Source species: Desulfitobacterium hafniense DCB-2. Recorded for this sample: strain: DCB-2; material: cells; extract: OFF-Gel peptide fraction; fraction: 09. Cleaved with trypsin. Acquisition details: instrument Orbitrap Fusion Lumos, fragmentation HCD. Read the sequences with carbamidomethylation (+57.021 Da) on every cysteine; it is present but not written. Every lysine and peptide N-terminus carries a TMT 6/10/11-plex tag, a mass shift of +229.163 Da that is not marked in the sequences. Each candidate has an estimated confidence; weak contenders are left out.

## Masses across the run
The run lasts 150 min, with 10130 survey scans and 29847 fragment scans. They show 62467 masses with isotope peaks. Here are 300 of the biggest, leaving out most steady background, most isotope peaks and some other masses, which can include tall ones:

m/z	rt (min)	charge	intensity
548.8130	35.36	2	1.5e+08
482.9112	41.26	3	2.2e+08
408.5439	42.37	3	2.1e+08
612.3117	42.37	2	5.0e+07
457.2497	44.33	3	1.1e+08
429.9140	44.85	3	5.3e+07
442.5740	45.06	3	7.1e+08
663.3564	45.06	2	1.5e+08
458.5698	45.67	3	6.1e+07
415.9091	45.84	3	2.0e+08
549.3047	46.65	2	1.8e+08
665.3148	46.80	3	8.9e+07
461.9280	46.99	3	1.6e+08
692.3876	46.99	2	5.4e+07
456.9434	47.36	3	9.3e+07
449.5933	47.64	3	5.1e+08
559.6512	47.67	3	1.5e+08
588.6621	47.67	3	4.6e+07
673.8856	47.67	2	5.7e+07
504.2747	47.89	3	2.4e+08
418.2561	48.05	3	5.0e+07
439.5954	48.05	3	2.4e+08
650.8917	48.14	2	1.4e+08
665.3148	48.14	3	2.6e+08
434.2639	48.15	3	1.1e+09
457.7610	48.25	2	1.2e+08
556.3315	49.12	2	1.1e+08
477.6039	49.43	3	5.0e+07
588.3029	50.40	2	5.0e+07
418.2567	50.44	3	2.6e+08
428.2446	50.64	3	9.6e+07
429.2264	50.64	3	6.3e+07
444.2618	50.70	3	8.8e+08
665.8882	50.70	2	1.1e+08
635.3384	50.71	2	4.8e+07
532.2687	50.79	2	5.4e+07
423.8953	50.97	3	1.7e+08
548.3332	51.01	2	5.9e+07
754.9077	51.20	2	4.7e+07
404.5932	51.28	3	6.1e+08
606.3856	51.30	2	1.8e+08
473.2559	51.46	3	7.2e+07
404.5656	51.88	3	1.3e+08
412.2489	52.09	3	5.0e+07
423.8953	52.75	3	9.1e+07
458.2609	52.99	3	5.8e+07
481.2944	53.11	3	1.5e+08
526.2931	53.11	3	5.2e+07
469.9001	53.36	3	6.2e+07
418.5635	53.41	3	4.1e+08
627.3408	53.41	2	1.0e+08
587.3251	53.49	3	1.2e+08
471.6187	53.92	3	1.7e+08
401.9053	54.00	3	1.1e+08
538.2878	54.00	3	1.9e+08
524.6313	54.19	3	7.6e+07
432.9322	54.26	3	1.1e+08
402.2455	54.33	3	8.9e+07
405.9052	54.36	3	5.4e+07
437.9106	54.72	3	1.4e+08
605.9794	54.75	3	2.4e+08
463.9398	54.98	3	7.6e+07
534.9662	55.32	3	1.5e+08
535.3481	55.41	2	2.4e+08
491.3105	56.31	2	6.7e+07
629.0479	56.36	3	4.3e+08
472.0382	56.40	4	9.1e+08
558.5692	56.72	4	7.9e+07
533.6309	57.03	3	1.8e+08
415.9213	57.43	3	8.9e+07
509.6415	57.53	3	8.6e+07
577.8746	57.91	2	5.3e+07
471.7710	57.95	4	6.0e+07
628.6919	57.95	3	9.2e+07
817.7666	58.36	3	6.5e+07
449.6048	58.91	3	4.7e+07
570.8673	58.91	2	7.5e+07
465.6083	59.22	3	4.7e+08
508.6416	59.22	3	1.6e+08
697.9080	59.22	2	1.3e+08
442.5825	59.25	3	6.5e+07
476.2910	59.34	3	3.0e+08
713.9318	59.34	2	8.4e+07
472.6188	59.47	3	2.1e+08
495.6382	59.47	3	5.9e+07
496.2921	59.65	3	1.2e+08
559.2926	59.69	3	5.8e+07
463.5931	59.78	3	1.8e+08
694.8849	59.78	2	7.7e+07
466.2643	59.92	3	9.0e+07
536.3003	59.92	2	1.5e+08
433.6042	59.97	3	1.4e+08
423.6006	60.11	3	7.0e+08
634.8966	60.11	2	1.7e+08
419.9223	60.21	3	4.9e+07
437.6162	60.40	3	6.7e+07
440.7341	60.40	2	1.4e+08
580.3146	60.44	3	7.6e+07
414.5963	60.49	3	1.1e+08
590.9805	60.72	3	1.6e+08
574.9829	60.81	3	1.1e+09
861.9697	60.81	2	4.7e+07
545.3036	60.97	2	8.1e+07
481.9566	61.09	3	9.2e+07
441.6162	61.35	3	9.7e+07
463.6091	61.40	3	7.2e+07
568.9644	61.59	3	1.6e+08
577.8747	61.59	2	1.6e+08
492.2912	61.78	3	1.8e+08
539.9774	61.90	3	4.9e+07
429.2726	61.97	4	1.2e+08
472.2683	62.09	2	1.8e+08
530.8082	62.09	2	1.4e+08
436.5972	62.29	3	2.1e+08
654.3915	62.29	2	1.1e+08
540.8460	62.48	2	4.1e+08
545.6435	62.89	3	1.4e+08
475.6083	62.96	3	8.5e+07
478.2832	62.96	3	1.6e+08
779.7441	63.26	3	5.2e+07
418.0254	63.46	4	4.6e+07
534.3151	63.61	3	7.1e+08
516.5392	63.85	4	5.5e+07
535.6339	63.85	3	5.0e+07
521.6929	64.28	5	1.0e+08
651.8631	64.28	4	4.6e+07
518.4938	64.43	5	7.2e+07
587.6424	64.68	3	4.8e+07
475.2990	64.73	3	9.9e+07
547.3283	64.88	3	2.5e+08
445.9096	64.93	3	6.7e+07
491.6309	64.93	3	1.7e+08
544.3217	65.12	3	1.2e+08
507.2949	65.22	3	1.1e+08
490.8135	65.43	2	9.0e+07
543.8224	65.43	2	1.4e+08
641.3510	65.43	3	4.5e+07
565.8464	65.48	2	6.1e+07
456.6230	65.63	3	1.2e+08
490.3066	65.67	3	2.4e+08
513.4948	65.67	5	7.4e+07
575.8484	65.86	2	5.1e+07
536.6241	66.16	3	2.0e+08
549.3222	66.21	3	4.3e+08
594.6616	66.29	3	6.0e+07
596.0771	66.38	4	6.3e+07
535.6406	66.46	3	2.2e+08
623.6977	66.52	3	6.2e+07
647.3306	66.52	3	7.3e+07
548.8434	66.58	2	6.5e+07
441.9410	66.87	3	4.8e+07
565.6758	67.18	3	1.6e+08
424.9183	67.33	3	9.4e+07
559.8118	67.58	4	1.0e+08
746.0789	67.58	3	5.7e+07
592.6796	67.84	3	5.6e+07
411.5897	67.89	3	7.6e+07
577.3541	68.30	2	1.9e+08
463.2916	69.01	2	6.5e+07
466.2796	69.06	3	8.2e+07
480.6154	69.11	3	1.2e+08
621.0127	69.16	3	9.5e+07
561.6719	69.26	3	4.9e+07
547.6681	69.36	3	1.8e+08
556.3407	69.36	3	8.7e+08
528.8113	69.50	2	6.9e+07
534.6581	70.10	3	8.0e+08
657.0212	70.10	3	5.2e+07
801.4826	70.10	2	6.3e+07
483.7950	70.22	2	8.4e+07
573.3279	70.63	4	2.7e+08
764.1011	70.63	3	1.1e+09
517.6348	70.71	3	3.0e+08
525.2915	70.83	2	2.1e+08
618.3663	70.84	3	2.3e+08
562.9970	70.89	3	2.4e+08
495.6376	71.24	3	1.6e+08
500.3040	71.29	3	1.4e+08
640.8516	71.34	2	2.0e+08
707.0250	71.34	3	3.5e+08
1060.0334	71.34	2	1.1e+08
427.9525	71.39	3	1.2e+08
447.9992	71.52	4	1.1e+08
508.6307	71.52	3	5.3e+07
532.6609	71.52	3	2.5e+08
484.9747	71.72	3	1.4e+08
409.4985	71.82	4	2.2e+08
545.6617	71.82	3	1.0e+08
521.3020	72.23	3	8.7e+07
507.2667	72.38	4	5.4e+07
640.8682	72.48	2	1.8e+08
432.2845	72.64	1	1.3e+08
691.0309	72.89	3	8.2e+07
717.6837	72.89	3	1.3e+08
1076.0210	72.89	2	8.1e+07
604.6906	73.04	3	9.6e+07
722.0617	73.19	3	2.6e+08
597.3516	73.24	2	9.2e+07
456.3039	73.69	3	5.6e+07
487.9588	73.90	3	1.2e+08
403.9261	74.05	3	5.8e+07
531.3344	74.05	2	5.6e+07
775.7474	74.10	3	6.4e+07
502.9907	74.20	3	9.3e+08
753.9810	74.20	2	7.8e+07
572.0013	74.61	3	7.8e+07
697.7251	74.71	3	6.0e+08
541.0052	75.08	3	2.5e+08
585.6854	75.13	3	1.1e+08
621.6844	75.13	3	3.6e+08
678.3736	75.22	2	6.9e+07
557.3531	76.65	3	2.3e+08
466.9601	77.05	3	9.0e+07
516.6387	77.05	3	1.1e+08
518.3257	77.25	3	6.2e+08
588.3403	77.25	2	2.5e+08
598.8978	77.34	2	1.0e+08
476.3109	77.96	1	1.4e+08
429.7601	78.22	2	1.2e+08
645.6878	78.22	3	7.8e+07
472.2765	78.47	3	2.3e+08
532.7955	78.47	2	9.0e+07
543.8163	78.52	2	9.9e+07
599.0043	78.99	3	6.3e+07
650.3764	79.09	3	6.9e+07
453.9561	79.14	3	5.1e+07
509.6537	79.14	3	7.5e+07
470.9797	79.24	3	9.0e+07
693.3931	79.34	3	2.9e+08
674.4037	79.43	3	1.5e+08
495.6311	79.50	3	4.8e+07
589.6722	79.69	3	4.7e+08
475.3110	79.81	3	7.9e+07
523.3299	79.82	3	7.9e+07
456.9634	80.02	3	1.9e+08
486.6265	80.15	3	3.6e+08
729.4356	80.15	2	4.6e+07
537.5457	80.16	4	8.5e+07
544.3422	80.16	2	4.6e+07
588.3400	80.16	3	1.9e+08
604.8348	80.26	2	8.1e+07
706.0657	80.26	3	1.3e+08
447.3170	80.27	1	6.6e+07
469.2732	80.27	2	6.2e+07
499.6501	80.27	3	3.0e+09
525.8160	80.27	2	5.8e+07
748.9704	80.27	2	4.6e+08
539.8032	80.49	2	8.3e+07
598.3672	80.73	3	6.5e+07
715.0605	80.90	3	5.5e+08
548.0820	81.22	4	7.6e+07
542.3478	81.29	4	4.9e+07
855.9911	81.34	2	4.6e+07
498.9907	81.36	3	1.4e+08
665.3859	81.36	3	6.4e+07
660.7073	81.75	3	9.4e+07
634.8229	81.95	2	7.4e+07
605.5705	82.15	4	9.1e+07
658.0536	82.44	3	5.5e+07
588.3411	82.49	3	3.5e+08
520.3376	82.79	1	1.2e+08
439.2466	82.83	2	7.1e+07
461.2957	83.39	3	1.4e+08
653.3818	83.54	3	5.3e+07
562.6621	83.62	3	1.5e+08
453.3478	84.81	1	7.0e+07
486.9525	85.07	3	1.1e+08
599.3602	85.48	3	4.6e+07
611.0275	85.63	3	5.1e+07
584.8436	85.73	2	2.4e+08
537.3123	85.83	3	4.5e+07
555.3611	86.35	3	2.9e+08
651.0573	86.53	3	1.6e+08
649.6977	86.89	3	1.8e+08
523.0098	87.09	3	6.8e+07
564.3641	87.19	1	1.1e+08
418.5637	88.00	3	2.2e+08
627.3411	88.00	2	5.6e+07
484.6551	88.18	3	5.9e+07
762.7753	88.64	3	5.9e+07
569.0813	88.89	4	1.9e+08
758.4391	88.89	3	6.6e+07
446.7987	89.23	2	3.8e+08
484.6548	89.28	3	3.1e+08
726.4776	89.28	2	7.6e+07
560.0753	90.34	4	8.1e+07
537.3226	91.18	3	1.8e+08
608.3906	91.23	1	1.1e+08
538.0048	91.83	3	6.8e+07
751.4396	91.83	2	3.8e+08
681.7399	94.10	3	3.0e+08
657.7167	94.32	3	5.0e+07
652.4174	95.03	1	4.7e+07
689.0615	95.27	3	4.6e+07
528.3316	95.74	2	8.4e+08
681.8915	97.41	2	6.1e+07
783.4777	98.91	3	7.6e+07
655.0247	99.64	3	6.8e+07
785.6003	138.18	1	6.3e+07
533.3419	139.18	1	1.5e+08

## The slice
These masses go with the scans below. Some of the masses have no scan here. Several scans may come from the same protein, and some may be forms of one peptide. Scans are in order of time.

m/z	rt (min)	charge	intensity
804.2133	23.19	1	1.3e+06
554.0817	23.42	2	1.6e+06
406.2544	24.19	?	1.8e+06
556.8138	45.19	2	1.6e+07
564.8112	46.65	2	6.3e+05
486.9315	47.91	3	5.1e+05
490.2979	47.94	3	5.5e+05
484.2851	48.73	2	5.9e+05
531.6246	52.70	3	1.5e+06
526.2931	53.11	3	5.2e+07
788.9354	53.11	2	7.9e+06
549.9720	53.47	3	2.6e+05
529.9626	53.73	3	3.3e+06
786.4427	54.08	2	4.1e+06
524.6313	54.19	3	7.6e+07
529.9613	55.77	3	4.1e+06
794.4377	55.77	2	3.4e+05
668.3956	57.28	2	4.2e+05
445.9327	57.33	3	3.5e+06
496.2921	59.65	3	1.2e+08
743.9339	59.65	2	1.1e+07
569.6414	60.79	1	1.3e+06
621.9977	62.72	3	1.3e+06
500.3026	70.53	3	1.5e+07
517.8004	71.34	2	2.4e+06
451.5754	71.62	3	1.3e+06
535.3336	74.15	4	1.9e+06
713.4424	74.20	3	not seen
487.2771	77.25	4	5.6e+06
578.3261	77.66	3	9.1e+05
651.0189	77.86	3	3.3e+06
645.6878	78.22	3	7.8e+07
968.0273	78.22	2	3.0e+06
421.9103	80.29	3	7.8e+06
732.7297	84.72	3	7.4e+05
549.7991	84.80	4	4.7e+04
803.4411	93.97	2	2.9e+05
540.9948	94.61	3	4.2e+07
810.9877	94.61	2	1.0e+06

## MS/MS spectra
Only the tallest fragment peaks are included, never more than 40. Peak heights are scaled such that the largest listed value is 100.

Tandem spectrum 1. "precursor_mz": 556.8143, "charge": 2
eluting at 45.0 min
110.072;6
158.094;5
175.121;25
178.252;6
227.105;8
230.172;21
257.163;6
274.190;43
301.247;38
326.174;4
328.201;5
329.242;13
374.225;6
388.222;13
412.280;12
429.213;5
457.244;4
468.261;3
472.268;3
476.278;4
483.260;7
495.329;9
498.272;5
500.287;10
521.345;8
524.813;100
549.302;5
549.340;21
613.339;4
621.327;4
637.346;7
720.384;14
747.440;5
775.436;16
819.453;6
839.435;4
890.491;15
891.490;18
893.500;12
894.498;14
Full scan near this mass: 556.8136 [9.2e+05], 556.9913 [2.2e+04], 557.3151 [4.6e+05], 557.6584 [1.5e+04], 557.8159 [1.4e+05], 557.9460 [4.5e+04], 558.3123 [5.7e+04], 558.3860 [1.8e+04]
Assignment: VM(ox)HPEVR (confidence 0.99)
Explained peaks: immonium H 110.072, y1-NH3 158.094, y1 175.121, whole tag 230.172, y2-NH3 257.163, y2 274.190, a1 301.247, internal PEV 326.174, b1 329.242, b2-CH4SO 412.280, b2 476.278, y4-NH3 483.260, y4 500.287, p-CH4SO²⁺ 524.813, b3-CH4SO 549.340, b3 613.339, y5 637.346, y6-CH4SO 720.384, b5-CH4SO 775.436, b5 839.435

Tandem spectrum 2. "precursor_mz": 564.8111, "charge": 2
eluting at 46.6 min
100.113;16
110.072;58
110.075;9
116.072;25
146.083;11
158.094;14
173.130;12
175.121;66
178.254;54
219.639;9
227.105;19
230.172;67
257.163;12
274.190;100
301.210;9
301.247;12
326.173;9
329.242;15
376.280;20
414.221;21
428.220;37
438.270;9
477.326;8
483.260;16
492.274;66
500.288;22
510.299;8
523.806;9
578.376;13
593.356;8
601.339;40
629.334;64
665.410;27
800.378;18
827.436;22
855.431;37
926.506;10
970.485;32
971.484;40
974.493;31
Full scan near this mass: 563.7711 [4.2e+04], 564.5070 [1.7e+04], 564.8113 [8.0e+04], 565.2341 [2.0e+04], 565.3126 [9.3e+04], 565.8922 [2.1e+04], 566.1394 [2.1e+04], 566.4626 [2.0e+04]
Relative to scan 1, the neutral mass is about 15.99 Da heavier. Recurring here: that scan's b1, y1, y2 and y4. Moved by the same mass: scan 1's b2 to 492.274, b3 to 629.334, b5 to 855.431.
Assignment: VM(diox)HPEVR (confidence 0.90)
Explained peaks: immonium H 110.072, y1-NH3 158.094, y1 175.121, internal PE 227.105, whole tag 230.172, y2-NH3 257.163, y2 274.190, a1 301.247, internal PEV 326.173, b1 329.242, b5²⁺ 428.220, y4-NH3 483.260, b2 492.274, y4 500.288, a3 601.339, b3 629.334, y6 800.378, a5 827.436, b5 855.431

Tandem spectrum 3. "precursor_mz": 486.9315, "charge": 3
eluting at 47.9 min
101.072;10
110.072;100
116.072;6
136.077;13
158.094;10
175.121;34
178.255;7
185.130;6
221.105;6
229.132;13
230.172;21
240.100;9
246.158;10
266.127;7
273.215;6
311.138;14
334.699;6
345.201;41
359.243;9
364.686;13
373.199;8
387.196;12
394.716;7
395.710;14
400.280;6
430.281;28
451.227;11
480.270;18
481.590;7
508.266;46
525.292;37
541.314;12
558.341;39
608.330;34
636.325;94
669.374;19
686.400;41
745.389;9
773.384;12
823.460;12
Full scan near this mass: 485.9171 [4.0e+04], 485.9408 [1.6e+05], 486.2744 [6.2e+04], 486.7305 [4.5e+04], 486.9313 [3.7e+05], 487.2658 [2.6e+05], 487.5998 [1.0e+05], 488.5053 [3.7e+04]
Assignment: DYQHQQALAR (confidence 0.99)
Explained peaks: immonium Q 101.072, immonium H 110.072, immonium Y 136.077, y1-NH3 158.094, y1 175.121, internal AL 185.130, y2-NH3 229.132, whole tag 230.172, y2 246.158, internal QH 266.127, b1 345.201, y3 359.243, b4²⁺ 387.196, y4 430.281, b5²⁺ 451.227, a2 480.270, b2 508.266, y5-NH3 541.314, y5 558.341, a3 608.330, b3 636.325, y6-NH3 669.374, y6 686.400, a4 745.389, b4 773.384, y7 823.460

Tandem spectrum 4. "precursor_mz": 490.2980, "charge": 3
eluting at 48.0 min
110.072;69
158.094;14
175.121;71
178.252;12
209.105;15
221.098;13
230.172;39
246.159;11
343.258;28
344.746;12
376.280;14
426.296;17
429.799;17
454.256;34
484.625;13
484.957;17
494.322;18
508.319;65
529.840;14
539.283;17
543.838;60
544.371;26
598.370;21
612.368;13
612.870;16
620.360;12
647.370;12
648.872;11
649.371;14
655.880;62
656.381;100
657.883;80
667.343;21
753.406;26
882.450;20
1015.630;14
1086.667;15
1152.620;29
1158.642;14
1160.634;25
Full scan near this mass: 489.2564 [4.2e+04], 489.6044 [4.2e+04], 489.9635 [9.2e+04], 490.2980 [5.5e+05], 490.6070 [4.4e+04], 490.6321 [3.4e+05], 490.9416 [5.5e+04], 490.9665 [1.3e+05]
Assignment: KEGLEAHAR (confidence 0.99)
Explained peaks: immonium H 110.072, y1-NH3 158.094, y1 175.121, whole tag 230.172, y2 246.159, y4 454.256, p-NH3³⁺ 484.625, p-NH3³⁺ isotope 484.957, b5²⁺ 508.319, b6²⁺ 543.838, b7²⁺ 612.368, b7²⁺ isotope 612.870, y7 753.406, y8 882.450, b5 1015.630, b6 1086.667

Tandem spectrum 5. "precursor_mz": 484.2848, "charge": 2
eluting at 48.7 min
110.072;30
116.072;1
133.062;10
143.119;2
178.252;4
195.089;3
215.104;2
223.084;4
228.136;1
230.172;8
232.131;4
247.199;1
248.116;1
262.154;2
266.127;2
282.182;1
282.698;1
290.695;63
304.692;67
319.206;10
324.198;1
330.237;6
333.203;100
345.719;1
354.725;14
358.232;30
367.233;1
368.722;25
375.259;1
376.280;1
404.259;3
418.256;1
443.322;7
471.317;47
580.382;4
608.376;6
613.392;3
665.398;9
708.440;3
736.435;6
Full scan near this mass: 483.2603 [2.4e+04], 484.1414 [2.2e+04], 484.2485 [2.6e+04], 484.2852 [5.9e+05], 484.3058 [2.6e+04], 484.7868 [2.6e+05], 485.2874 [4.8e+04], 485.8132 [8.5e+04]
Assignment: QLHGAVN (confidence 0.98)
Explained peaks: immonium H 110.072, y1 133.062, internal HG 195.089, y2-NH3 215.104, internal GAV 228.136, whole tag 230.172, y2 232.131, internal HGA 266.127, b4-H2O²⁺ 324.198, a1 330.237, b4²⁺ 333.203, b1 358.232, b5²⁺ 368.722, b6²⁺ 418.256, a2 443.322, b2 471.317, a3 580.382, b3 608.376, b4 665.398, a5 708.440, b5 736.435

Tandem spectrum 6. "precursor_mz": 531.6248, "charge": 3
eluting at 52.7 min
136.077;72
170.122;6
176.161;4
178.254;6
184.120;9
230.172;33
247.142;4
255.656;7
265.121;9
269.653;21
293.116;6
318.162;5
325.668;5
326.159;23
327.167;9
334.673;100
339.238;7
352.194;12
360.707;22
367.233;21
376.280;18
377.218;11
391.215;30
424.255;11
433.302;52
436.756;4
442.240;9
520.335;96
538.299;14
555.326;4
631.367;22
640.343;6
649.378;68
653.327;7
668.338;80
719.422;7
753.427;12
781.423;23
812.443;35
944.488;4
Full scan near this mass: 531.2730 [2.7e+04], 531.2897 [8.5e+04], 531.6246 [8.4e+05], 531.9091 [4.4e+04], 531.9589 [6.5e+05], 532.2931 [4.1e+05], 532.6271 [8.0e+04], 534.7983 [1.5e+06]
Assignment: not identified

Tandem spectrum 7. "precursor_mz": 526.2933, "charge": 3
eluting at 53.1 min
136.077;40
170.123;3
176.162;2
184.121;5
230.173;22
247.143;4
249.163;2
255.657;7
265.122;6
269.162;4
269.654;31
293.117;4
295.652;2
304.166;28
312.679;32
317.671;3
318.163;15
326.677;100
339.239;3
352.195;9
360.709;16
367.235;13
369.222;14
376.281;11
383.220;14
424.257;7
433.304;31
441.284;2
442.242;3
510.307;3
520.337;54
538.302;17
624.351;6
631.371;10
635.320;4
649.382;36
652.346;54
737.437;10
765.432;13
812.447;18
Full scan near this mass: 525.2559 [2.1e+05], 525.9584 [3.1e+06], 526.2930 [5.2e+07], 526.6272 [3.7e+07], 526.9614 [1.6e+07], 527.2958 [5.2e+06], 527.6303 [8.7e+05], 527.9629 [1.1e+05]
Assignment: HGNNLYESGK (confidence 0.99)
Explained peaks: immonium Y 136.077, b1²⁺ 184.121, whole tag 230.173, internal YE-CO 265.122, b3²⁺ 269.654, internal YE 293.117, b4-H2O²⁺ 317.671, b4-NH3²⁺ 318.163, b4²⁺ 326.677, a1 339.239, b1 367.235, y1 376.281, b5²⁺ 383.220, b2 424.257, y2 433.304, a3 510.307, y3 520.337, b3 538.302, a4 624.351, y4-H2O 631.371, b4-NH3 635.320, y4 649.382, b4 652.346, a5 737.437, b5 765.432, y5 812.447

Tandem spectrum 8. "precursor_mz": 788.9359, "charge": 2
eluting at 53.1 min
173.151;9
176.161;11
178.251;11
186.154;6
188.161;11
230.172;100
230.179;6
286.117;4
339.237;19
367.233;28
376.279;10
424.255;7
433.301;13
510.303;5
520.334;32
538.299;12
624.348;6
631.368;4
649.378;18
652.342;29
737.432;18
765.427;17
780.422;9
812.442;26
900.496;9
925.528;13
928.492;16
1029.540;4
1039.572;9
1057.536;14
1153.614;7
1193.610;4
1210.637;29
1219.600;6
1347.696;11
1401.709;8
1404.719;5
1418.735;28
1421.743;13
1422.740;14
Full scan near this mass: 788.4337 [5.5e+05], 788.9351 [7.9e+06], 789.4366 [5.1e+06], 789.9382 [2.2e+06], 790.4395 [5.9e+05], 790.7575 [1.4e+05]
The same neutral mass as scan 7, at another charge and at about the same time. Shared peaks include that scan's b3, b4, b5, y1, y2, y3, y4 and y5.
Assignment: HGNNLYESGK (confidence 0.99)
Explained peaks: whole tag 230.172, internal GNN 286.117, a1 339.237, b1 367.233, y1 376.279, b2 424.255, y2 433.301, a3 510.303, y3 520.334, b3 538.299, a4 624.348, y4-H2O 631.368, y4 649.378, b4 652.342, a5 737.432, b5 765.427, p-NH3²⁺ 780.422, y5 812.442, a6 900.496, y6 925.528, b6 928.492, a7 1029.540, y7 1039.572, b7 1057.536, y8 1153.614, y9-NH3 1193.610, y9 1210.637

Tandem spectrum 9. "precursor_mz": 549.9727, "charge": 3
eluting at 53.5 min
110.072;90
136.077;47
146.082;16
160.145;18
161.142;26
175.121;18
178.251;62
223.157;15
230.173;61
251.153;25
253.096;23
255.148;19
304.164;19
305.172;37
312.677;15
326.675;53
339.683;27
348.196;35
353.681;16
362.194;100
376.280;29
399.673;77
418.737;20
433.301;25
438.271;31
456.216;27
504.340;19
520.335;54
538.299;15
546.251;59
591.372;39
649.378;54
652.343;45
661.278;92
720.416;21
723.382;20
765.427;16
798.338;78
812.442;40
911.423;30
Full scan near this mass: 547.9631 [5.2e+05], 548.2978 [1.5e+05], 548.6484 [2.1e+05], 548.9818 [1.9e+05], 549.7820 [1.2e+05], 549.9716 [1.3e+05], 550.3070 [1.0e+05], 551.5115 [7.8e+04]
Against scan 7, this peptide measures about 71.04 Da heavier. The peaks in common include that scan's b3, b4, b4²⁺ and b5. Moved by the same mass: scan 7's y2 to 504.340 (y3 here), y3 to 591.372 (y4 here), y4 to 720.416 (y5 here).
Assignment: HGNNLYESGKA (confidence 0.99)
Explained peaks: immonium H 110.072, immonium Y 136.077, whole tag 230.173, b4²⁺ 326.675, y3 504.340, b3 538.299, y4 591.372, b4 652.343, y5 720.416, b5 765.427

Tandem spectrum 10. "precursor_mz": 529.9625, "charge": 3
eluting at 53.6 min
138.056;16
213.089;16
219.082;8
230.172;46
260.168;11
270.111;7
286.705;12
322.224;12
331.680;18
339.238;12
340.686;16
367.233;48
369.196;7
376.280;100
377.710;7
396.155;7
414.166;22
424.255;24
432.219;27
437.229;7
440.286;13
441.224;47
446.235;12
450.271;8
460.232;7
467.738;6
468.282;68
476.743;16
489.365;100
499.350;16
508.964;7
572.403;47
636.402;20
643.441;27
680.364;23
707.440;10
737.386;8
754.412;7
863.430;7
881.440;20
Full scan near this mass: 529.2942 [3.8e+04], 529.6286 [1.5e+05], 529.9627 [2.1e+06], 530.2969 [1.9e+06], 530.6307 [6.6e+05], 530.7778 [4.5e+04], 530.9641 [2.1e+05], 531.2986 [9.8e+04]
Assignment: no reliable match

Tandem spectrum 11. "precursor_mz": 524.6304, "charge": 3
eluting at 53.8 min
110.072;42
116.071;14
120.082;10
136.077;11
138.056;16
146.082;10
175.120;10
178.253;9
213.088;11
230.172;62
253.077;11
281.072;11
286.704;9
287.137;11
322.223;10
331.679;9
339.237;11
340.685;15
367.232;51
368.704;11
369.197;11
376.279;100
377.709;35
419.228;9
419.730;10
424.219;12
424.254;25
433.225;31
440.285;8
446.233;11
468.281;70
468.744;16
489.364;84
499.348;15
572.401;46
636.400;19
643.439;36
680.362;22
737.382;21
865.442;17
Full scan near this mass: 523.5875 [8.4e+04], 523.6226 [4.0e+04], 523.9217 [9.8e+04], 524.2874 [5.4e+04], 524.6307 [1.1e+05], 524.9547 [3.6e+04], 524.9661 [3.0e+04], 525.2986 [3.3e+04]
Assignment: HTPDGQAM(ox)LK (confidence 0.99)
Explained peaks: immonium H 110.072, internal PD 213.088, whole tag 230.172, b4-H2O²⁺ 331.679, a1 339.237, b4²⁺ 340.685, b1 367.232, b5²⁺ 369.197, y1 376.279, b6-H2O²⁺ 424.219, b6²⁺ 433.225, a2 440.285, b2 468.281, b7²⁺ 468.744, y2 489.364, y3-CH4SO 572.401, y3 636.400, y4-CH4SO 643.439, b4 680.362, b5 737.382, b6 865.442

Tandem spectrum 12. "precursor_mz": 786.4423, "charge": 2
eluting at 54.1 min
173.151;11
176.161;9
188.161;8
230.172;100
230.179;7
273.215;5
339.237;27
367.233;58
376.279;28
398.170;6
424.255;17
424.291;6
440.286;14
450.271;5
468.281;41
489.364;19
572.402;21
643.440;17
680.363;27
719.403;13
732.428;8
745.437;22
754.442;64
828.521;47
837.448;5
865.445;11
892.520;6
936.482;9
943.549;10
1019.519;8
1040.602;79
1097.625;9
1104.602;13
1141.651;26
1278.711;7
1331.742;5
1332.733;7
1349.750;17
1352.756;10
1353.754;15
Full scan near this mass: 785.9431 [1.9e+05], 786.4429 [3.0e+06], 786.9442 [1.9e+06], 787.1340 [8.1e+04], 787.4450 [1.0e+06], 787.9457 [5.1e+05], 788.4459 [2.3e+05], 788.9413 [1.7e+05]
The same neutral mass as scan 11, at another charge and at about the same time. Shared peaks include scan 11's b1, b2, b4, b6, y1 and y2.
Assignment: HTPDGQAM(ox)LK (confidence 0.99)
Explained peaks: whole tag 230.172, a1 339.237, b1 367.233, y1 376.279, internal PDGQ 398.170, a2 440.286, b2-H2O 450.271, b2 468.281, y2 489.364, y3-CH4SO 572.402, y4-CH4SO 643.440, b4 680.363, p-CH4SO²⁺ 754.442, y6-CH4SO 828.521, a6 837.448, b6 865.445, y6 892.520, b7 936.482, y7-CH4SO 943.549, b8-CH4SO 1019.519, y8-CH4SO 1040.602, y8 1104.602, y9-CH4SO 1141.651

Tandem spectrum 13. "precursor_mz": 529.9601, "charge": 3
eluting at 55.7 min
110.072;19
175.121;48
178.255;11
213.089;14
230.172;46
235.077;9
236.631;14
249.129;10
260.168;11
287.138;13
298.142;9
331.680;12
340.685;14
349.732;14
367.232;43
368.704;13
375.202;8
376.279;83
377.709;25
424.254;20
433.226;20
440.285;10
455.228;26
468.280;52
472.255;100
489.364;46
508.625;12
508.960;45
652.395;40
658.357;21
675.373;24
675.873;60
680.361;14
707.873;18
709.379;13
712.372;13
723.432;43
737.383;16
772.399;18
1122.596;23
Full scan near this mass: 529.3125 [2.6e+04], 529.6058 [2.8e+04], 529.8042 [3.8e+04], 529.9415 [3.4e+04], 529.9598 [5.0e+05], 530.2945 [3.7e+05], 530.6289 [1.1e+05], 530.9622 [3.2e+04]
Against scan 12, this peptide measures about 15.99 Da heavier. The peaks in common include that scan's b1, b2, b4, y1 and y2.
Assignment: HTPDGQAM(diox)LK (confidence 0.90)
Explained peaks: immonium H 110.072, whole tag 230.172, b4-H2O²⁺ 331.680, b4²⁺ 340.685, b1 367.232, y1 376.279, b6²⁺ 433.226, a2 440.285, b2 468.280, y2 489.364, y3 652.395, b4 680.361, y4 723.432, b5 737.383

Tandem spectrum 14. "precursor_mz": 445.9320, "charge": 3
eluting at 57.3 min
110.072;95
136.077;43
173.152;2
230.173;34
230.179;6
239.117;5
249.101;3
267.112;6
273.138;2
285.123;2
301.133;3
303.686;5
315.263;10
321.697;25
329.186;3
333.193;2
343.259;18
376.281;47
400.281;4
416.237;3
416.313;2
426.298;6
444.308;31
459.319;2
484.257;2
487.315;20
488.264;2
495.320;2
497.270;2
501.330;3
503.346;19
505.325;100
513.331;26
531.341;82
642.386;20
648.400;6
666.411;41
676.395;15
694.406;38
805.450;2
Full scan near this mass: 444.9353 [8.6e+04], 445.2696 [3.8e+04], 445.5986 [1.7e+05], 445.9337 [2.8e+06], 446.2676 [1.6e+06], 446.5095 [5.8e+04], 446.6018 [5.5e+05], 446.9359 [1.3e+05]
Assignment: ITSYHEK (confidence 0.99)
Explained peaks: immonium H 110.072, immonium Y 136.077, whole tag 230.173, internal HE-CO 239.117, internal HE-H2O 249.101, internal HE 267.112, internal YH-CO 273.138, internal YH 301.133, a1 315.263, y3²⁺ 321.697, b1 343.259, y1 376.281, b5²⁺ 416.237, a2 416.313, b2-H2O 426.298, b2 444.308, y2-H2O 487.315, y6-H2O²⁺ 488.264, y6²⁺ 497.270, a3 503.346, y2 505.325, b3-H2O 513.331, b3 531.341, y3 642.386, a4 666.411, b4-H2O 676.395, b4 694.406, y4 805.450

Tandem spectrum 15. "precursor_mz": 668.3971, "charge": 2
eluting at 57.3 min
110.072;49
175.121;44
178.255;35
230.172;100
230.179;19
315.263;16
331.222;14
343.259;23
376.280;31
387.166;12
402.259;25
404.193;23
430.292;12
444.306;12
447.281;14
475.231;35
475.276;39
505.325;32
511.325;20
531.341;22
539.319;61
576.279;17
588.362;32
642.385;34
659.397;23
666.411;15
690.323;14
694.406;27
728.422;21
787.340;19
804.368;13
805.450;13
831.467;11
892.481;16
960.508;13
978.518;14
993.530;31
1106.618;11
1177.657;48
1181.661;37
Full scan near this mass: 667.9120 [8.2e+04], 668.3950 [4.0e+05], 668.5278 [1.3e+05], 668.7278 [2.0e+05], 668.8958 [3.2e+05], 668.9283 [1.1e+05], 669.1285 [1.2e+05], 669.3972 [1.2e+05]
Same neutral mass as scan 14, in a different charge state and at about the same time. Shared peaks include that scan's b1, b2, b3, b4, y1, y2, y3 and y4.
Assignment: ITSYHEK (confidence 0.99)
Explained peaks: immonium H 110.072, whole tag 230.172, a1 315.263, b1 343.259, y1 376.280, b2 444.306, y2 505.325, b3 531.341, y3 642.385, a4 666.411, b4 694.406, y4 805.450, b5 831.467, y5 892.481, b6 960.508, y6 993.530

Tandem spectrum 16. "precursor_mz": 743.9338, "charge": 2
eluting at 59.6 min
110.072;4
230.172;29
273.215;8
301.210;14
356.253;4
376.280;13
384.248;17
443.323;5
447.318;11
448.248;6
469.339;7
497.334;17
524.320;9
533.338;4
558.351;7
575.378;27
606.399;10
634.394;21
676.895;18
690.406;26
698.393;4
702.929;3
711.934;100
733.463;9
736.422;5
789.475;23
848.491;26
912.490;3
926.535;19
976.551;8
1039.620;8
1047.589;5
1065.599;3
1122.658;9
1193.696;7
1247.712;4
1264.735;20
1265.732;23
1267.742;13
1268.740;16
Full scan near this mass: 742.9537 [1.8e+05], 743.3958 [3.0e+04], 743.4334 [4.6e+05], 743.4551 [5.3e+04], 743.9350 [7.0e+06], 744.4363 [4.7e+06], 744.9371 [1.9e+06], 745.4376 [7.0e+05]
Assignment: AM(ox)LHVDQAK (confidence 0.99)
Explained peaks: immonium H 110.072, whole tag 230.172, a1 273.215, b1 301.210, y1 376.280, b2-CH4SO 384.248, y2 447.318, b2 448.248, b3-CH4SO 497.334, a3 533.338, y3-NH3 558.351, y3 575.378, b4-CH4SO 634.394, y4 690.406, b4 698.393, p-CH4SO²⁺ 711.934, b5-CH4SO 733.463, y5 789.475, b6-CH4SO 848.491, b6 912.490, y6 926.535, b7-CH4SO 976.551, y7 1039.620, b8-CH4SO 1047.589, y8-CH4SO 1122.658

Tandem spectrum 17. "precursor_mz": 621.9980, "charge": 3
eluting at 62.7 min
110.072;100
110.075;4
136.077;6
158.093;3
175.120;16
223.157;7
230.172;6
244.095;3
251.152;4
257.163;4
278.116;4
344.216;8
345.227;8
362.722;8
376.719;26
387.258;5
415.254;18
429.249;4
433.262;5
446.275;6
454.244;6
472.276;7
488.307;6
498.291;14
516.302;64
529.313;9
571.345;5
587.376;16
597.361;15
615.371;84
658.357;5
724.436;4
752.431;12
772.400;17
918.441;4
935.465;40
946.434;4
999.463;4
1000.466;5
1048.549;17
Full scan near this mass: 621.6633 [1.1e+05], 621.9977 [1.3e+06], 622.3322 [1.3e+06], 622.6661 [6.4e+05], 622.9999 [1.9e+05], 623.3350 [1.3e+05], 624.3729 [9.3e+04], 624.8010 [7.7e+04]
Assignment: NATVHIYNEM(ox)TAVR (confidence 0.99)
Explained peaks: immonium H 110.072, immonium Y 136.077, y1-NH3 158.093, y1 175.120, internal HI-CO 223.157, whole tag 230.172, internal NE 244.095, internal HI 251.152, y2-NH3 257.163, internal YN 278.116, b1 344.216, y3 345.227, b5²⁺ 376.719, a2 387.258, b2 415.254, y4-NH3 429.249, b6²⁺ 433.262, y4 446.275, a3 488.307, b3-H2O 498.291, b3 516.302, y5-CH4SO 529.313, a4 587.376, b4-H2O 597.361, b4 615.371, y6-CH4SO 658.357, a5 724.436, b5 752.431, y7-CH4SO 772.400, y8-CH4SO 935.465, y8 999.463, y8 isotope 1000.466, y9-CH4SO 1048.549

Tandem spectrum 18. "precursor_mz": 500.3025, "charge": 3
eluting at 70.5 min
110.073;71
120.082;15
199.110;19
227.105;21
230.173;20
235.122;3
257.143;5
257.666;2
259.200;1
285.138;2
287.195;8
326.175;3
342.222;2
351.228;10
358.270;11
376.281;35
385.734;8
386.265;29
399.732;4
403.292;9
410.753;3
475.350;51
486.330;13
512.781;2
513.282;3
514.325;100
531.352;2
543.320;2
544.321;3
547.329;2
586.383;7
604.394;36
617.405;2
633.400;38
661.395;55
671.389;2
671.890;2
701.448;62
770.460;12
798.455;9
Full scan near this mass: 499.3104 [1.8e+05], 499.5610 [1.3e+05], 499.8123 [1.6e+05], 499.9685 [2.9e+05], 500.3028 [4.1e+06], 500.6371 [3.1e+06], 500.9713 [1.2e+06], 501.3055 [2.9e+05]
Assignment: GVQFHPEVK (confidence 0.99)
Explained peaks: immonium H 110.073, immonium F 120.082, internal PE-CO 199.110, internal PE 227.105, whole tag 230.173, internal HP 235.122, internal FH-CO 257.143, a1 259.200, internal FH 285.138, b1 287.195, internal PEV 326.175, y4-H2O²⁺ 342.222, y4²⁺ 351.228, a2 358.270, y1 376.281, b2 386.265, b5²⁺ 399.732, y5-H2O²⁺ 410.753, y2 475.350, a3 486.330, b7²⁺ 512.781, b7²⁺ isotope 513.282, b3 514.325, y3-H2O 586.383, y3 604.394, a4 633.400, b4 661.395, y4 701.448, a5 770.460, b5 798.455

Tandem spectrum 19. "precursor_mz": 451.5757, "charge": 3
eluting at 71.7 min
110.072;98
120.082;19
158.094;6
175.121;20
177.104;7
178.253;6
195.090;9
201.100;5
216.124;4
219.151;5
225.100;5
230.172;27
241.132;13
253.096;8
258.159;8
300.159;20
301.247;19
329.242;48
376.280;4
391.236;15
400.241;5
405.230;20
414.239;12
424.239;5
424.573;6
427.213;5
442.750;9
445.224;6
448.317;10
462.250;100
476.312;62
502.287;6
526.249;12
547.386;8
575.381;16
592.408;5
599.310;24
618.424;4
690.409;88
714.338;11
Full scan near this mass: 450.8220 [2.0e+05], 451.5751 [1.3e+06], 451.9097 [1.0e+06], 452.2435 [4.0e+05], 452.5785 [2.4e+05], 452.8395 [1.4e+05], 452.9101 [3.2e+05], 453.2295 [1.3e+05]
Assignment: VFVDHGFM(ox)R (confidence 0.99)
Explained peaks: immonium H 110.072, immonium F 120.082, y1-NH3 158.094, y1 175.121, internal HG 195.090, internal DH-CO 225.100, whole tag 230.172, internal DH 253.096, y2-CH4SO 258.159, a1 301.247, b1 329.242, b5-H2O²⁺ 405.230, b5²⁺ 414.239, b6²⁺ 442.750, a2 448.317, y4-CH4SO 462.250, b2 476.312, y4 526.249, a3 547.386, b3 575.381, y5-CH4SO 599.310, b4 690.409, y6-CH4SO 714.338

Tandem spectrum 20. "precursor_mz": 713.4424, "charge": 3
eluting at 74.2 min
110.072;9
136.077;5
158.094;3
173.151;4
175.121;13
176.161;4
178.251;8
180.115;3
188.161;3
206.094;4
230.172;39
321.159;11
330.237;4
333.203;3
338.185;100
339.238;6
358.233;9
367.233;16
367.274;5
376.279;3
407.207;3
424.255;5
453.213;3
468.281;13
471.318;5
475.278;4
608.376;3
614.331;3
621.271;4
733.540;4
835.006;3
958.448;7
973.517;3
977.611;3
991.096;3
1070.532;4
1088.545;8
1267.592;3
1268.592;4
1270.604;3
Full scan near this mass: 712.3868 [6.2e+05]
Against scan 5, the neutral mass is about 1170.75 Da heavier. Recurring here: that scan's b1, b2, b3 and b4²⁺.
Assignment: QLHGAVNLVEDKK (confidence 0.99)
Explained peaks: immonium H 110.072, whole tag 230.172, a1 330.237, b4²⁺ 333.203, b1 358.233, y2²⁺ 367.274, y1 376.279, b2 471.318, b7²⁺ 475.278, b3 608.376, y2 733.540, y4 977.611

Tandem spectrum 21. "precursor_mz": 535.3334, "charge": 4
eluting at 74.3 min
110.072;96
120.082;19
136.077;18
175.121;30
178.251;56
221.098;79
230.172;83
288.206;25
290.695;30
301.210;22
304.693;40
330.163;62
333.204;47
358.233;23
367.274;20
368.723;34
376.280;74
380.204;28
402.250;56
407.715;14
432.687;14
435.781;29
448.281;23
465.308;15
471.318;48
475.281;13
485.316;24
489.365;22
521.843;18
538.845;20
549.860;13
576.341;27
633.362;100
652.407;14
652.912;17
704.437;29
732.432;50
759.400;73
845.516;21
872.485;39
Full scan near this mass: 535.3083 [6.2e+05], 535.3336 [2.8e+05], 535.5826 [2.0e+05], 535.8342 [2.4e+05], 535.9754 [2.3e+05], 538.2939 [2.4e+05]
The same neutral mass as scan 20, in a different charge state and at about the same time. Shared peaks include that scan's b1, b2, b4²⁺, b7²⁺, y1 and y2²⁺.
Assignment: QLHGAVNLVEDKK (confidence 0.99)
Explained peaks: immonium H 110.072, whole tag 230.172, b3²⁺ 304.693, b4²⁺ 333.204, b1 358.233, y2²⁺ 367.274, b5²⁺ 368.723, y1 376.280, b2 471.318, b7²⁺ 475.281, y5²⁺ 538.845, y7²⁺ 652.407, y7²⁺ isotope 652.912

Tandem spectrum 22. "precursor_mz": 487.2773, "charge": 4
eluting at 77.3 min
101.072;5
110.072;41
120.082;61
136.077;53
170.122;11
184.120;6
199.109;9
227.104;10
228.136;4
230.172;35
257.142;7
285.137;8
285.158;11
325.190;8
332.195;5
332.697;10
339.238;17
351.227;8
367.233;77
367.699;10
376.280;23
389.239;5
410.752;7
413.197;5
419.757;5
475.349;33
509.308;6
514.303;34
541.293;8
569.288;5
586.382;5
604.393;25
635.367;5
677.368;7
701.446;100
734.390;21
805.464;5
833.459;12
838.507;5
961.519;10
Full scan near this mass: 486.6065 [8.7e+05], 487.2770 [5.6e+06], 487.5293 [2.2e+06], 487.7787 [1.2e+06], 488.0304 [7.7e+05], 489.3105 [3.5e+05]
Against scan 18, the neutral mass is about 447.19 Da heavier. Recurring here: scan 18's y1, y2, y3, y4 and y4²⁺. Moved by the same mass: scan 18's b1 to 734.390 (b4 here), b2 to 833.459 (b5 here), b3 to 961.519 (b6 here).
Assignment: HFYGVQFHPEVK (confidence 0.99)
Explained peaks: immonium Q 101.072, immonium H 110.072, immonium F 120.082, immonium Y 136.077, b1²⁺ 184.120, internal PE-CO 199.109, internal PE 227.104, internal VQ 228.136, whole tag 230.172, internal FH-CO 257.142, internal FH 285.137, internal GVQ 285.158, a1 339.238, y4²⁺ 351.227, b1 367.233, b4²⁺ 367.699, y1 376.280, y5-H2O²⁺ 410.752, internal QFH 413.197, y5²⁺ 419.757, y2 475.349, b2 514.303, y3-H2O 586.382, y3 604.393, y9²⁺ 635.367, b3 677.368, y4 701.446, b4 734.390, a5 805.464, b5 833.459, y5 838.507, b6 961.519

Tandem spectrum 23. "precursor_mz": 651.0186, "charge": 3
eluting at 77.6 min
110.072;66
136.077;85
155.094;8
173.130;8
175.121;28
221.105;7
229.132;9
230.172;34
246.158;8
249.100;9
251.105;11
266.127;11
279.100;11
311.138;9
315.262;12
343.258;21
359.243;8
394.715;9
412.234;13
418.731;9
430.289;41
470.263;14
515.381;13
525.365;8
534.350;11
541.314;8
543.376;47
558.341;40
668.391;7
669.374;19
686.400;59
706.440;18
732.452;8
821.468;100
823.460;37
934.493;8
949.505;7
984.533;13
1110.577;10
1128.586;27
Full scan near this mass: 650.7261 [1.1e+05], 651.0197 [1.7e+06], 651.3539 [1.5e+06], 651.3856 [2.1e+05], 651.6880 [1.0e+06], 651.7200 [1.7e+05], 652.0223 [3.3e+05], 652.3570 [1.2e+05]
Assignment: unassigned

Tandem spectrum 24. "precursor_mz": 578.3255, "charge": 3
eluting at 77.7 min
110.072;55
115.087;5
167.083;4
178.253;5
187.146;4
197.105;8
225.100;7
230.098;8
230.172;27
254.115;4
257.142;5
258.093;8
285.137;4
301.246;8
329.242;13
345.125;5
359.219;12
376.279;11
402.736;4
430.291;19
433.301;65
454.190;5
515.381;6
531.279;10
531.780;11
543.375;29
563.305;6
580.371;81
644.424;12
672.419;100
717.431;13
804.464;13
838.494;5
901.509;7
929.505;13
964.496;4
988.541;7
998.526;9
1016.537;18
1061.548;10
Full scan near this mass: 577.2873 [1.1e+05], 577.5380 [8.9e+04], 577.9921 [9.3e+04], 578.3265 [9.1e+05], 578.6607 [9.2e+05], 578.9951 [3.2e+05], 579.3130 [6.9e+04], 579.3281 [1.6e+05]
Assignment: VTLEPCSHFGK (confidence 0.99)
Explained peaks: immonium H 110.072, internal SH-CO 197.105, internal SH 225.100, internal PC-CO 230.098, whole tag 230.172, internal HF-CO 257.142, internal PC 258.093, internal HF 285.137, a1 301.246, b1 329.242, internal PCS 345.125, y4²⁺ 359.219, y1 376.279, y5²⁺ 402.736, b2 430.291, y2 433.301, a3 515.381, y7²⁺ 531.279, y7²⁺ isotope 531.780, b3 543.375, y3 580.371, a4 644.424, b4 672.419, y4 717.431, y5 804.464, a6 901.509, b6 929.505, y6 964.496, a7 988.541, b7-H2O 998.526, b7 1016.537, y7 1061.548

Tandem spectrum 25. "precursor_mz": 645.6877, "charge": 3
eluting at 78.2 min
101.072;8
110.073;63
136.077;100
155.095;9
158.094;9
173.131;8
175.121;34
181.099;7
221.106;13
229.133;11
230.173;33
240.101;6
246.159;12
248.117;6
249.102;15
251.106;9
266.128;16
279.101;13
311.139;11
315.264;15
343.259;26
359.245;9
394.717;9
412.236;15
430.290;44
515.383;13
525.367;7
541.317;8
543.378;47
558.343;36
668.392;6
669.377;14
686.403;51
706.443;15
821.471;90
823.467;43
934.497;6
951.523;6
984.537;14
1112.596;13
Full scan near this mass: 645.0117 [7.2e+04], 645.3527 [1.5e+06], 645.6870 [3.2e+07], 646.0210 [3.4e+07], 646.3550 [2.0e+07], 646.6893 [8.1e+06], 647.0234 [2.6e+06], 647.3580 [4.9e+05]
Compared with scan 3, this peptide measures about 476.27 Da heavier. Shared peaks include that scan's y1, y2, y3, y5, y6 and y7. Moved by the same mass: scan 3's b1 to 821.471 (b5 here), b2 to 984.537 (b6 here), b3 to 1112.596 (b7 here).
Assignment: ISIYDYQHQQALAR (confidence 0.99)
Explained peaks: immonium Q 101.072, immonium H 110.073, immonium Y 136.077, y1-NH3 158.094, y1 175.121, y2-NH3 229.133, whole tag 230.173, y2 246.159, internal YD-CO 251.106, internal QH 266.128, internal YD 279.101, a1 315.264, b1 343.259, y3 359.245, y7²⁺ 412.236, b2 430.290, a3 515.383, b3-H2O 525.367, y5-NH3 541.317, b3 543.378, y5 558.343, y6-NH3 669.377, y6 686.403, b4 706.443, b5 821.471, y7 823.467, y8-NH3 934.497, y8 951.523, b6 984.537, b7 1112.596

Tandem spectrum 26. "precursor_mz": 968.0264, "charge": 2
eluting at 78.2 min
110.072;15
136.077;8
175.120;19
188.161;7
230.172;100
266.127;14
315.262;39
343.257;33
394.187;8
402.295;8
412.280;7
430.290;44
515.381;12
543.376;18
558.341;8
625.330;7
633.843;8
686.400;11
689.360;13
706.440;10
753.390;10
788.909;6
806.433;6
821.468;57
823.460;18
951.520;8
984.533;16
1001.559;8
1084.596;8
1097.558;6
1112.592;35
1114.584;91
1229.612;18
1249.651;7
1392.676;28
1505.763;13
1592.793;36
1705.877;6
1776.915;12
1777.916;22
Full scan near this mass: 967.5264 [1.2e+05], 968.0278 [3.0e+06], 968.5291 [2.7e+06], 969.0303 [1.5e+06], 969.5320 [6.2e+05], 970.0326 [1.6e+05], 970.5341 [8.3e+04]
Same neutral mass as scan 25, at another charge and at about the same time. Recurring here: scan 25's b5, b6, b7, y1, y5, y6, y7 and y8.
Assignment: ISIYDYQHQQALAR (confidence 0.99)
Explained peaks: immonium H 110.072, immonium Y 136.077, y1 175.120, whole tag 230.172, internal QH 266.127, a1 315.262, b1 343.257, internal QHQ 394.187, a2 402.295, b2-H2O 412.280, b2 430.290, a3 515.381, b3 543.376, y5 558.341, b8²⁺ 625.330, y6 686.400, b9²⁺ 689.360, b4 706.440, b10²⁺ 753.390, b11²⁺ 788.909, y7-NH3 806.433, b5 821.468, y7 823.460, y8 951.520, b6 984.533, a7 1084.596, y9-NH3 1097.558, b7 1112.592, y9 1114.584, y10 1229.612, b8 1249.651, y11 1392.676, b10 1505.763, y13 1592.793

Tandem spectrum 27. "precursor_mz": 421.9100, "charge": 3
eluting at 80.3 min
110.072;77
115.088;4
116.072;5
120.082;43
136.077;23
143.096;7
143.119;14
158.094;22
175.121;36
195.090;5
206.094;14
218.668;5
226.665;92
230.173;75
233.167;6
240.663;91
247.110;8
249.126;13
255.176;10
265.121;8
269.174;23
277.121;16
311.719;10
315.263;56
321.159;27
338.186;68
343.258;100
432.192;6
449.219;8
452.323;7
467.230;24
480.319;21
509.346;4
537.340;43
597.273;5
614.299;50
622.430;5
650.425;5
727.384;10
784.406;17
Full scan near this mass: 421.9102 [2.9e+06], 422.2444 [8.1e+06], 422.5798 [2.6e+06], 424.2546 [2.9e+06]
Assignment: IHGLFEYR (confidence 0.99)
Explained peaks: immonium H 110.072, immonium F 120.082, immonium Y 136.077, y1-NH3 158.094, y1 175.121, internal HG 195.090, whole tag 230.173, b2²⁺ 240.663, internal FE-CO 249.126, b3²⁺ 269.174, internal FE 277.121, a1 315.263, y2-NH3 321.159, y2 338.186, b1 343.258, y3-H2O 449.219, a2 452.323, y3 467.230, b2 480.319, a3 509.346, b3 537.340, y4-NH3 597.273, y4 614.299, a4 622.430, b4 650.425, y5 727.384, y6 784.406

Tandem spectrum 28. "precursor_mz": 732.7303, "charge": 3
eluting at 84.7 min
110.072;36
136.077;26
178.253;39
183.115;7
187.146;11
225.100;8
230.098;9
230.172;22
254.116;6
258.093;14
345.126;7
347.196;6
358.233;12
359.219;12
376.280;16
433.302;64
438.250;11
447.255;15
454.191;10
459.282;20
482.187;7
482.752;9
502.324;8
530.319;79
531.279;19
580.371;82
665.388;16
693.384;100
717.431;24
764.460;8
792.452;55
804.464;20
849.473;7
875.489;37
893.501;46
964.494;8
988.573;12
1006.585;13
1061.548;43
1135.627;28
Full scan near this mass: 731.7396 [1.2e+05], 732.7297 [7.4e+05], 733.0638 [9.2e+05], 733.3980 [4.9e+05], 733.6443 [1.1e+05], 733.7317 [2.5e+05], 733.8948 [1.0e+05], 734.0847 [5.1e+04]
Relative to scan 24, this peptide measures about 463.21 Da heavier. Recurring here: scan 24's y2, y3, y4, y4²⁺, y5, y6, y7 and y7²⁺. Moved by the same mass: that scan's b1 to 792.452 (b6 here), b2 to 893.501 (b7 here), b3 to 1006.585 (b8 here), b4 to 1135.627 (b9 here).
Assignment: GATAYVTLEPCSHFGK (confidence 0.99)
Explained peaks: immonium H 110.072, immonium Y 136.077, internal SH 225.100, internal PC-CO 230.098, whole tag 230.172, internal PC 258.093, internal PCS 345.126, b2 358.233, y4²⁺ 359.219, y1 376.280, y2 433.302, b3 459.282, internal PCSH 482.187, y6²⁺ 482.752, a4 502.324, b4 530.319, y7²⁺ 531.279, y3 580.371, a5 665.388, b5 693.384, y4 717.431, a6 764.460, b6 792.452, y5 804.464, b7-H2O 875.489, b7 893.501, y6 964.494, b8-H2O 988.573, b8 1006.585, y7 1061.548, b9 1135.627

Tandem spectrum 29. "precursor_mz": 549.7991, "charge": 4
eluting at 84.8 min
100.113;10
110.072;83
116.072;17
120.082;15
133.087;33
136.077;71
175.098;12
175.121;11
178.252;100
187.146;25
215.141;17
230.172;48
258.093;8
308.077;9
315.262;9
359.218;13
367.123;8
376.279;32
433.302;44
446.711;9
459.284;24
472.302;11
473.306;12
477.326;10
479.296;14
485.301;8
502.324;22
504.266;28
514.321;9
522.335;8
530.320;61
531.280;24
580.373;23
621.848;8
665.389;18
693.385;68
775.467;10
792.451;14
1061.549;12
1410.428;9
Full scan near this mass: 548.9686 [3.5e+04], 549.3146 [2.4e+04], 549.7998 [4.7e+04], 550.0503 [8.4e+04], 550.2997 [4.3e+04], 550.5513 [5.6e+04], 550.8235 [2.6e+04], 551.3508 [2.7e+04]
Same neutral mass as scan 28, in a different charge state and at about the same time. Recurring here: scan 28's b5, b6, y1, y2, y3, y4²⁺, y7 and y7²⁺.
Assignment: GATAYVTLEPCSHFGK (confidence 0.99)
Explained peaks: immonium H 110.072, immonium F 120.082, immonium Y 136.077, internal TL-CO 187.146, internal TL 215.141, whole tag 230.172, internal PC 258.093, y4²⁺ 359.218, y1 376.279, y2 433.302, b3 459.284, a4 502.324, b4 530.320, y7²⁺ 531.280, y3 580.373, a5 665.389, b5 693.385, b6 792.451, y7 1061.549

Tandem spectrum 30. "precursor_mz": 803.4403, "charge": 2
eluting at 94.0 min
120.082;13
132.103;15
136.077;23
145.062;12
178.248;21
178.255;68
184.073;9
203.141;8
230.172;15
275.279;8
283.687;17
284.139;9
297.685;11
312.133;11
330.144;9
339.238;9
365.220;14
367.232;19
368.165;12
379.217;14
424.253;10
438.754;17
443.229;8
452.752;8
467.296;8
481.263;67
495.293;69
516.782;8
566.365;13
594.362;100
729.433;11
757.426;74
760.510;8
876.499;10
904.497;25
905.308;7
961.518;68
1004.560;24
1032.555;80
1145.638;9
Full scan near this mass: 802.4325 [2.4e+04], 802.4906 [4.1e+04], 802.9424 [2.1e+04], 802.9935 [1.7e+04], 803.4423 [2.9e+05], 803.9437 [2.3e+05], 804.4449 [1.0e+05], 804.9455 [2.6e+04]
Assignment: HGAVYFGAIGGSGAL (confidence 0.99)
Explained peaks: immonium F 120.082, y1 132.103, immonium Y 136.077, internal GS 145.062, y2 203.141, whole tag 230.172, a1 339.238, b1 367.232, internal YFG 368.165, b2 424.253, y6-H2O 443.229, a3 467.296, b7²⁺ 481.263, b3 495.293, b8²⁺ 516.782, a4 566.365, b4 594.362, a5 729.433, b5 757.426, a6 876.499, b6 904.497, b7 961.518, a8 1004.560, b8 1032.555, b9 1145.638

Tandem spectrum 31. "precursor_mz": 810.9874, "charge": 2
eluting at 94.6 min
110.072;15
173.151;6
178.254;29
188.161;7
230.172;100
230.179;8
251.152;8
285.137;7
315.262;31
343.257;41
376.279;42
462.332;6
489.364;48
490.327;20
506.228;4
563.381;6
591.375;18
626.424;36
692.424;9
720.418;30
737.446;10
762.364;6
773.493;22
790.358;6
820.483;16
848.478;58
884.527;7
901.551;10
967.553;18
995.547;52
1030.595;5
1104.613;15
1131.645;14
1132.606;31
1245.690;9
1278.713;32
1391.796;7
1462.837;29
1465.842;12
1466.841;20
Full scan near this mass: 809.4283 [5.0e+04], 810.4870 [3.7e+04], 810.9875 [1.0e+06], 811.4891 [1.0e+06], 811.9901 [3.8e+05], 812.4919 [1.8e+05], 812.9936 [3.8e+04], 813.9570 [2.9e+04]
Assignment: IFTEQFHLK (confidence 0.99)
Explained peaks: immonium H 110.072, whole tag 230.172, internal HL 251.152, internal FH 285.137, a1 315.262, b1 343.257, y1 376.279, a2 462.332, y2 489.364, b2 490.327, internal FTEQ 506.228, a3 563.381, b3 591.375, y3 626.424, a4 692.424, b4 720.418, y4 773.493, a5 820.483, b5 848.478, y5-NH3 884.527, y5 901.551, a6 967.553, b6 995.547, y6 1030.595, a7 1104.613, y7 1131.645, b7 1132.606, b8 1245.690, y8 1278.713

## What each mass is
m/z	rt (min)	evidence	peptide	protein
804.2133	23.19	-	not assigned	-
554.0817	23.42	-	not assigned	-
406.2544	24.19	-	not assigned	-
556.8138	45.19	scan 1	VM(ox)HPEVR	guaA
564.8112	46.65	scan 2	VM(diox)HPEVR	guaA
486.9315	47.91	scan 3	DYQHQQALAR	Outer membrane efflux protein (B8FWI2)
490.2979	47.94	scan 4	KEGLEAHAR	hisD
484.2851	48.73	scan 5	QLHGAVN	rsfS
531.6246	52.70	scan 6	not assigned	-
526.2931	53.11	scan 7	HGNNLYESGK	Hydro-lyase, Fe-S type, tartrate/fumarate subfamily, beta subunit (B8FVJ9)
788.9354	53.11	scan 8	HGNNLYESGK	Hydro-lyase, Fe-S type, tartrate/fumarate subfamily, beta subunit (B8FVJ9)
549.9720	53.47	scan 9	HGNNLYESGKA	Hydro-lyase, Fe-S type, tartrate/fumarate subfamily, beta subunit (B8FVJ9)
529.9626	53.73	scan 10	not assigned	-
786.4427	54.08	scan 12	HTPDGQAM(ox)LK	guaA
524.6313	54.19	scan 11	HTPDGQAM(ox)LK	guaA
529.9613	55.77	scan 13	HTPDGQAM(diox)LK	guaA
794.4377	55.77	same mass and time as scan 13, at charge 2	HTPDGQAM(diox)LK	guaA
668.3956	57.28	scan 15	ITSYHEK	hisD
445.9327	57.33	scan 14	ITSYHEK	hisD
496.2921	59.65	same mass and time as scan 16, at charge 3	AM(ox)LHVDQAK	guaA
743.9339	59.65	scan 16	AM(ox)LHVDQAK	guaA
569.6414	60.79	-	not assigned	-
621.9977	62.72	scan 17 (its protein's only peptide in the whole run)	NATVHIYNEM(ox)TAVR	Nucleotidyltransferase substrate binding protein, HI0074 family (B8G1P2) (rests on one peptide)
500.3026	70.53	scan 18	GVQFHPEVK	guaA
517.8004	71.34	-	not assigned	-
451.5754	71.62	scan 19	VFVDHGFM(ox)R	guaA
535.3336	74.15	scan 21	QLHGAVNLVEDKK	rsfS
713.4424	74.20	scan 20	QLHGAVNLVEDKK	rsfS
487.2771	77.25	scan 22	HFYGVQFHPEVK	guaA
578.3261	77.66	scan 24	VTLEPCSHFGK	Riboflavin biosynthesis protein RibD (B8FXB3)
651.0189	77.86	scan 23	not assigned	-
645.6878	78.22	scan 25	ISIYDYQHQQALAR	Outer membrane efflux protein (B8FWI2)
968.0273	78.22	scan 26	ISIYDYQHQQALAR	Outer membrane efflux protein (B8FWI2)
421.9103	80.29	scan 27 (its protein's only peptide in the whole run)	IHGLFEYR	Tfp pilus assembly protein ATPase PilM-like protein (B8FQA6) (rests on one peptide)
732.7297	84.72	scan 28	GATAYVTLEPCSHFGK	Riboflavin biosynthesis protein RibD (B8FXB3)
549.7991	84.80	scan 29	GATAYVTLEPCSHFGK	Riboflavin biosynthesis protein RibD (B8FXB3)
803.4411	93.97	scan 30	HGAVYFGAIGGSGAL	Hydro-lyase, Fe-S type, tartrate/fumarate subfamily, beta subunit (B8FVJ9)
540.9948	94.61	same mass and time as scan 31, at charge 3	IFTEQFHLK	guaA
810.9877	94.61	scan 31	IFTEQFHLK	guaA

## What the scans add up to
- Scans 1, 2, 11, 12, 13, 16, 18, 19, 22 and 31: 7 peptides of GMP synthase [glutamine-hydrolyzing] (guaA, B8FNW7). These scans cover residues 96-102, 107-115, 162-183, 246-254 and 264-272 of its 510 residues.
- Scans 3, 25 and 26: 2 peptides of Outer membrane efflux protein (Dhaf_4479, B8FWI2). These scans cover residues 90-103 of its 395 residues.
- Scans 4, 14 and 15: 2 peptides of Histidinol dehydrogenase (hisD, B8FP19). These scans cover residues 90-96 and 410-418 of its 426 residues.
- Scans 5, 20 and 21: 2 peptides of Ribosomal silencing factor RsfS (rsfS, B8FUR4). These scans cover residues 6-18 of its 112 residues.
- Scans 7, 8, 9 and 30: 3 peptides of Hydro-lyase, Fe-S type, tartrate/fumarate subfamily, beta subunit (Dhaf_4396, B8FVJ9). These scans cover residues 118-132 and 170-180 of its 185 residues.
- Scans 24, 28 and 29: 2 peptides of Riboflavin biosynthesis protein RibD (Dhaf_2808, B8FXB3). These scans cover residues 66-81 of its 365 residues.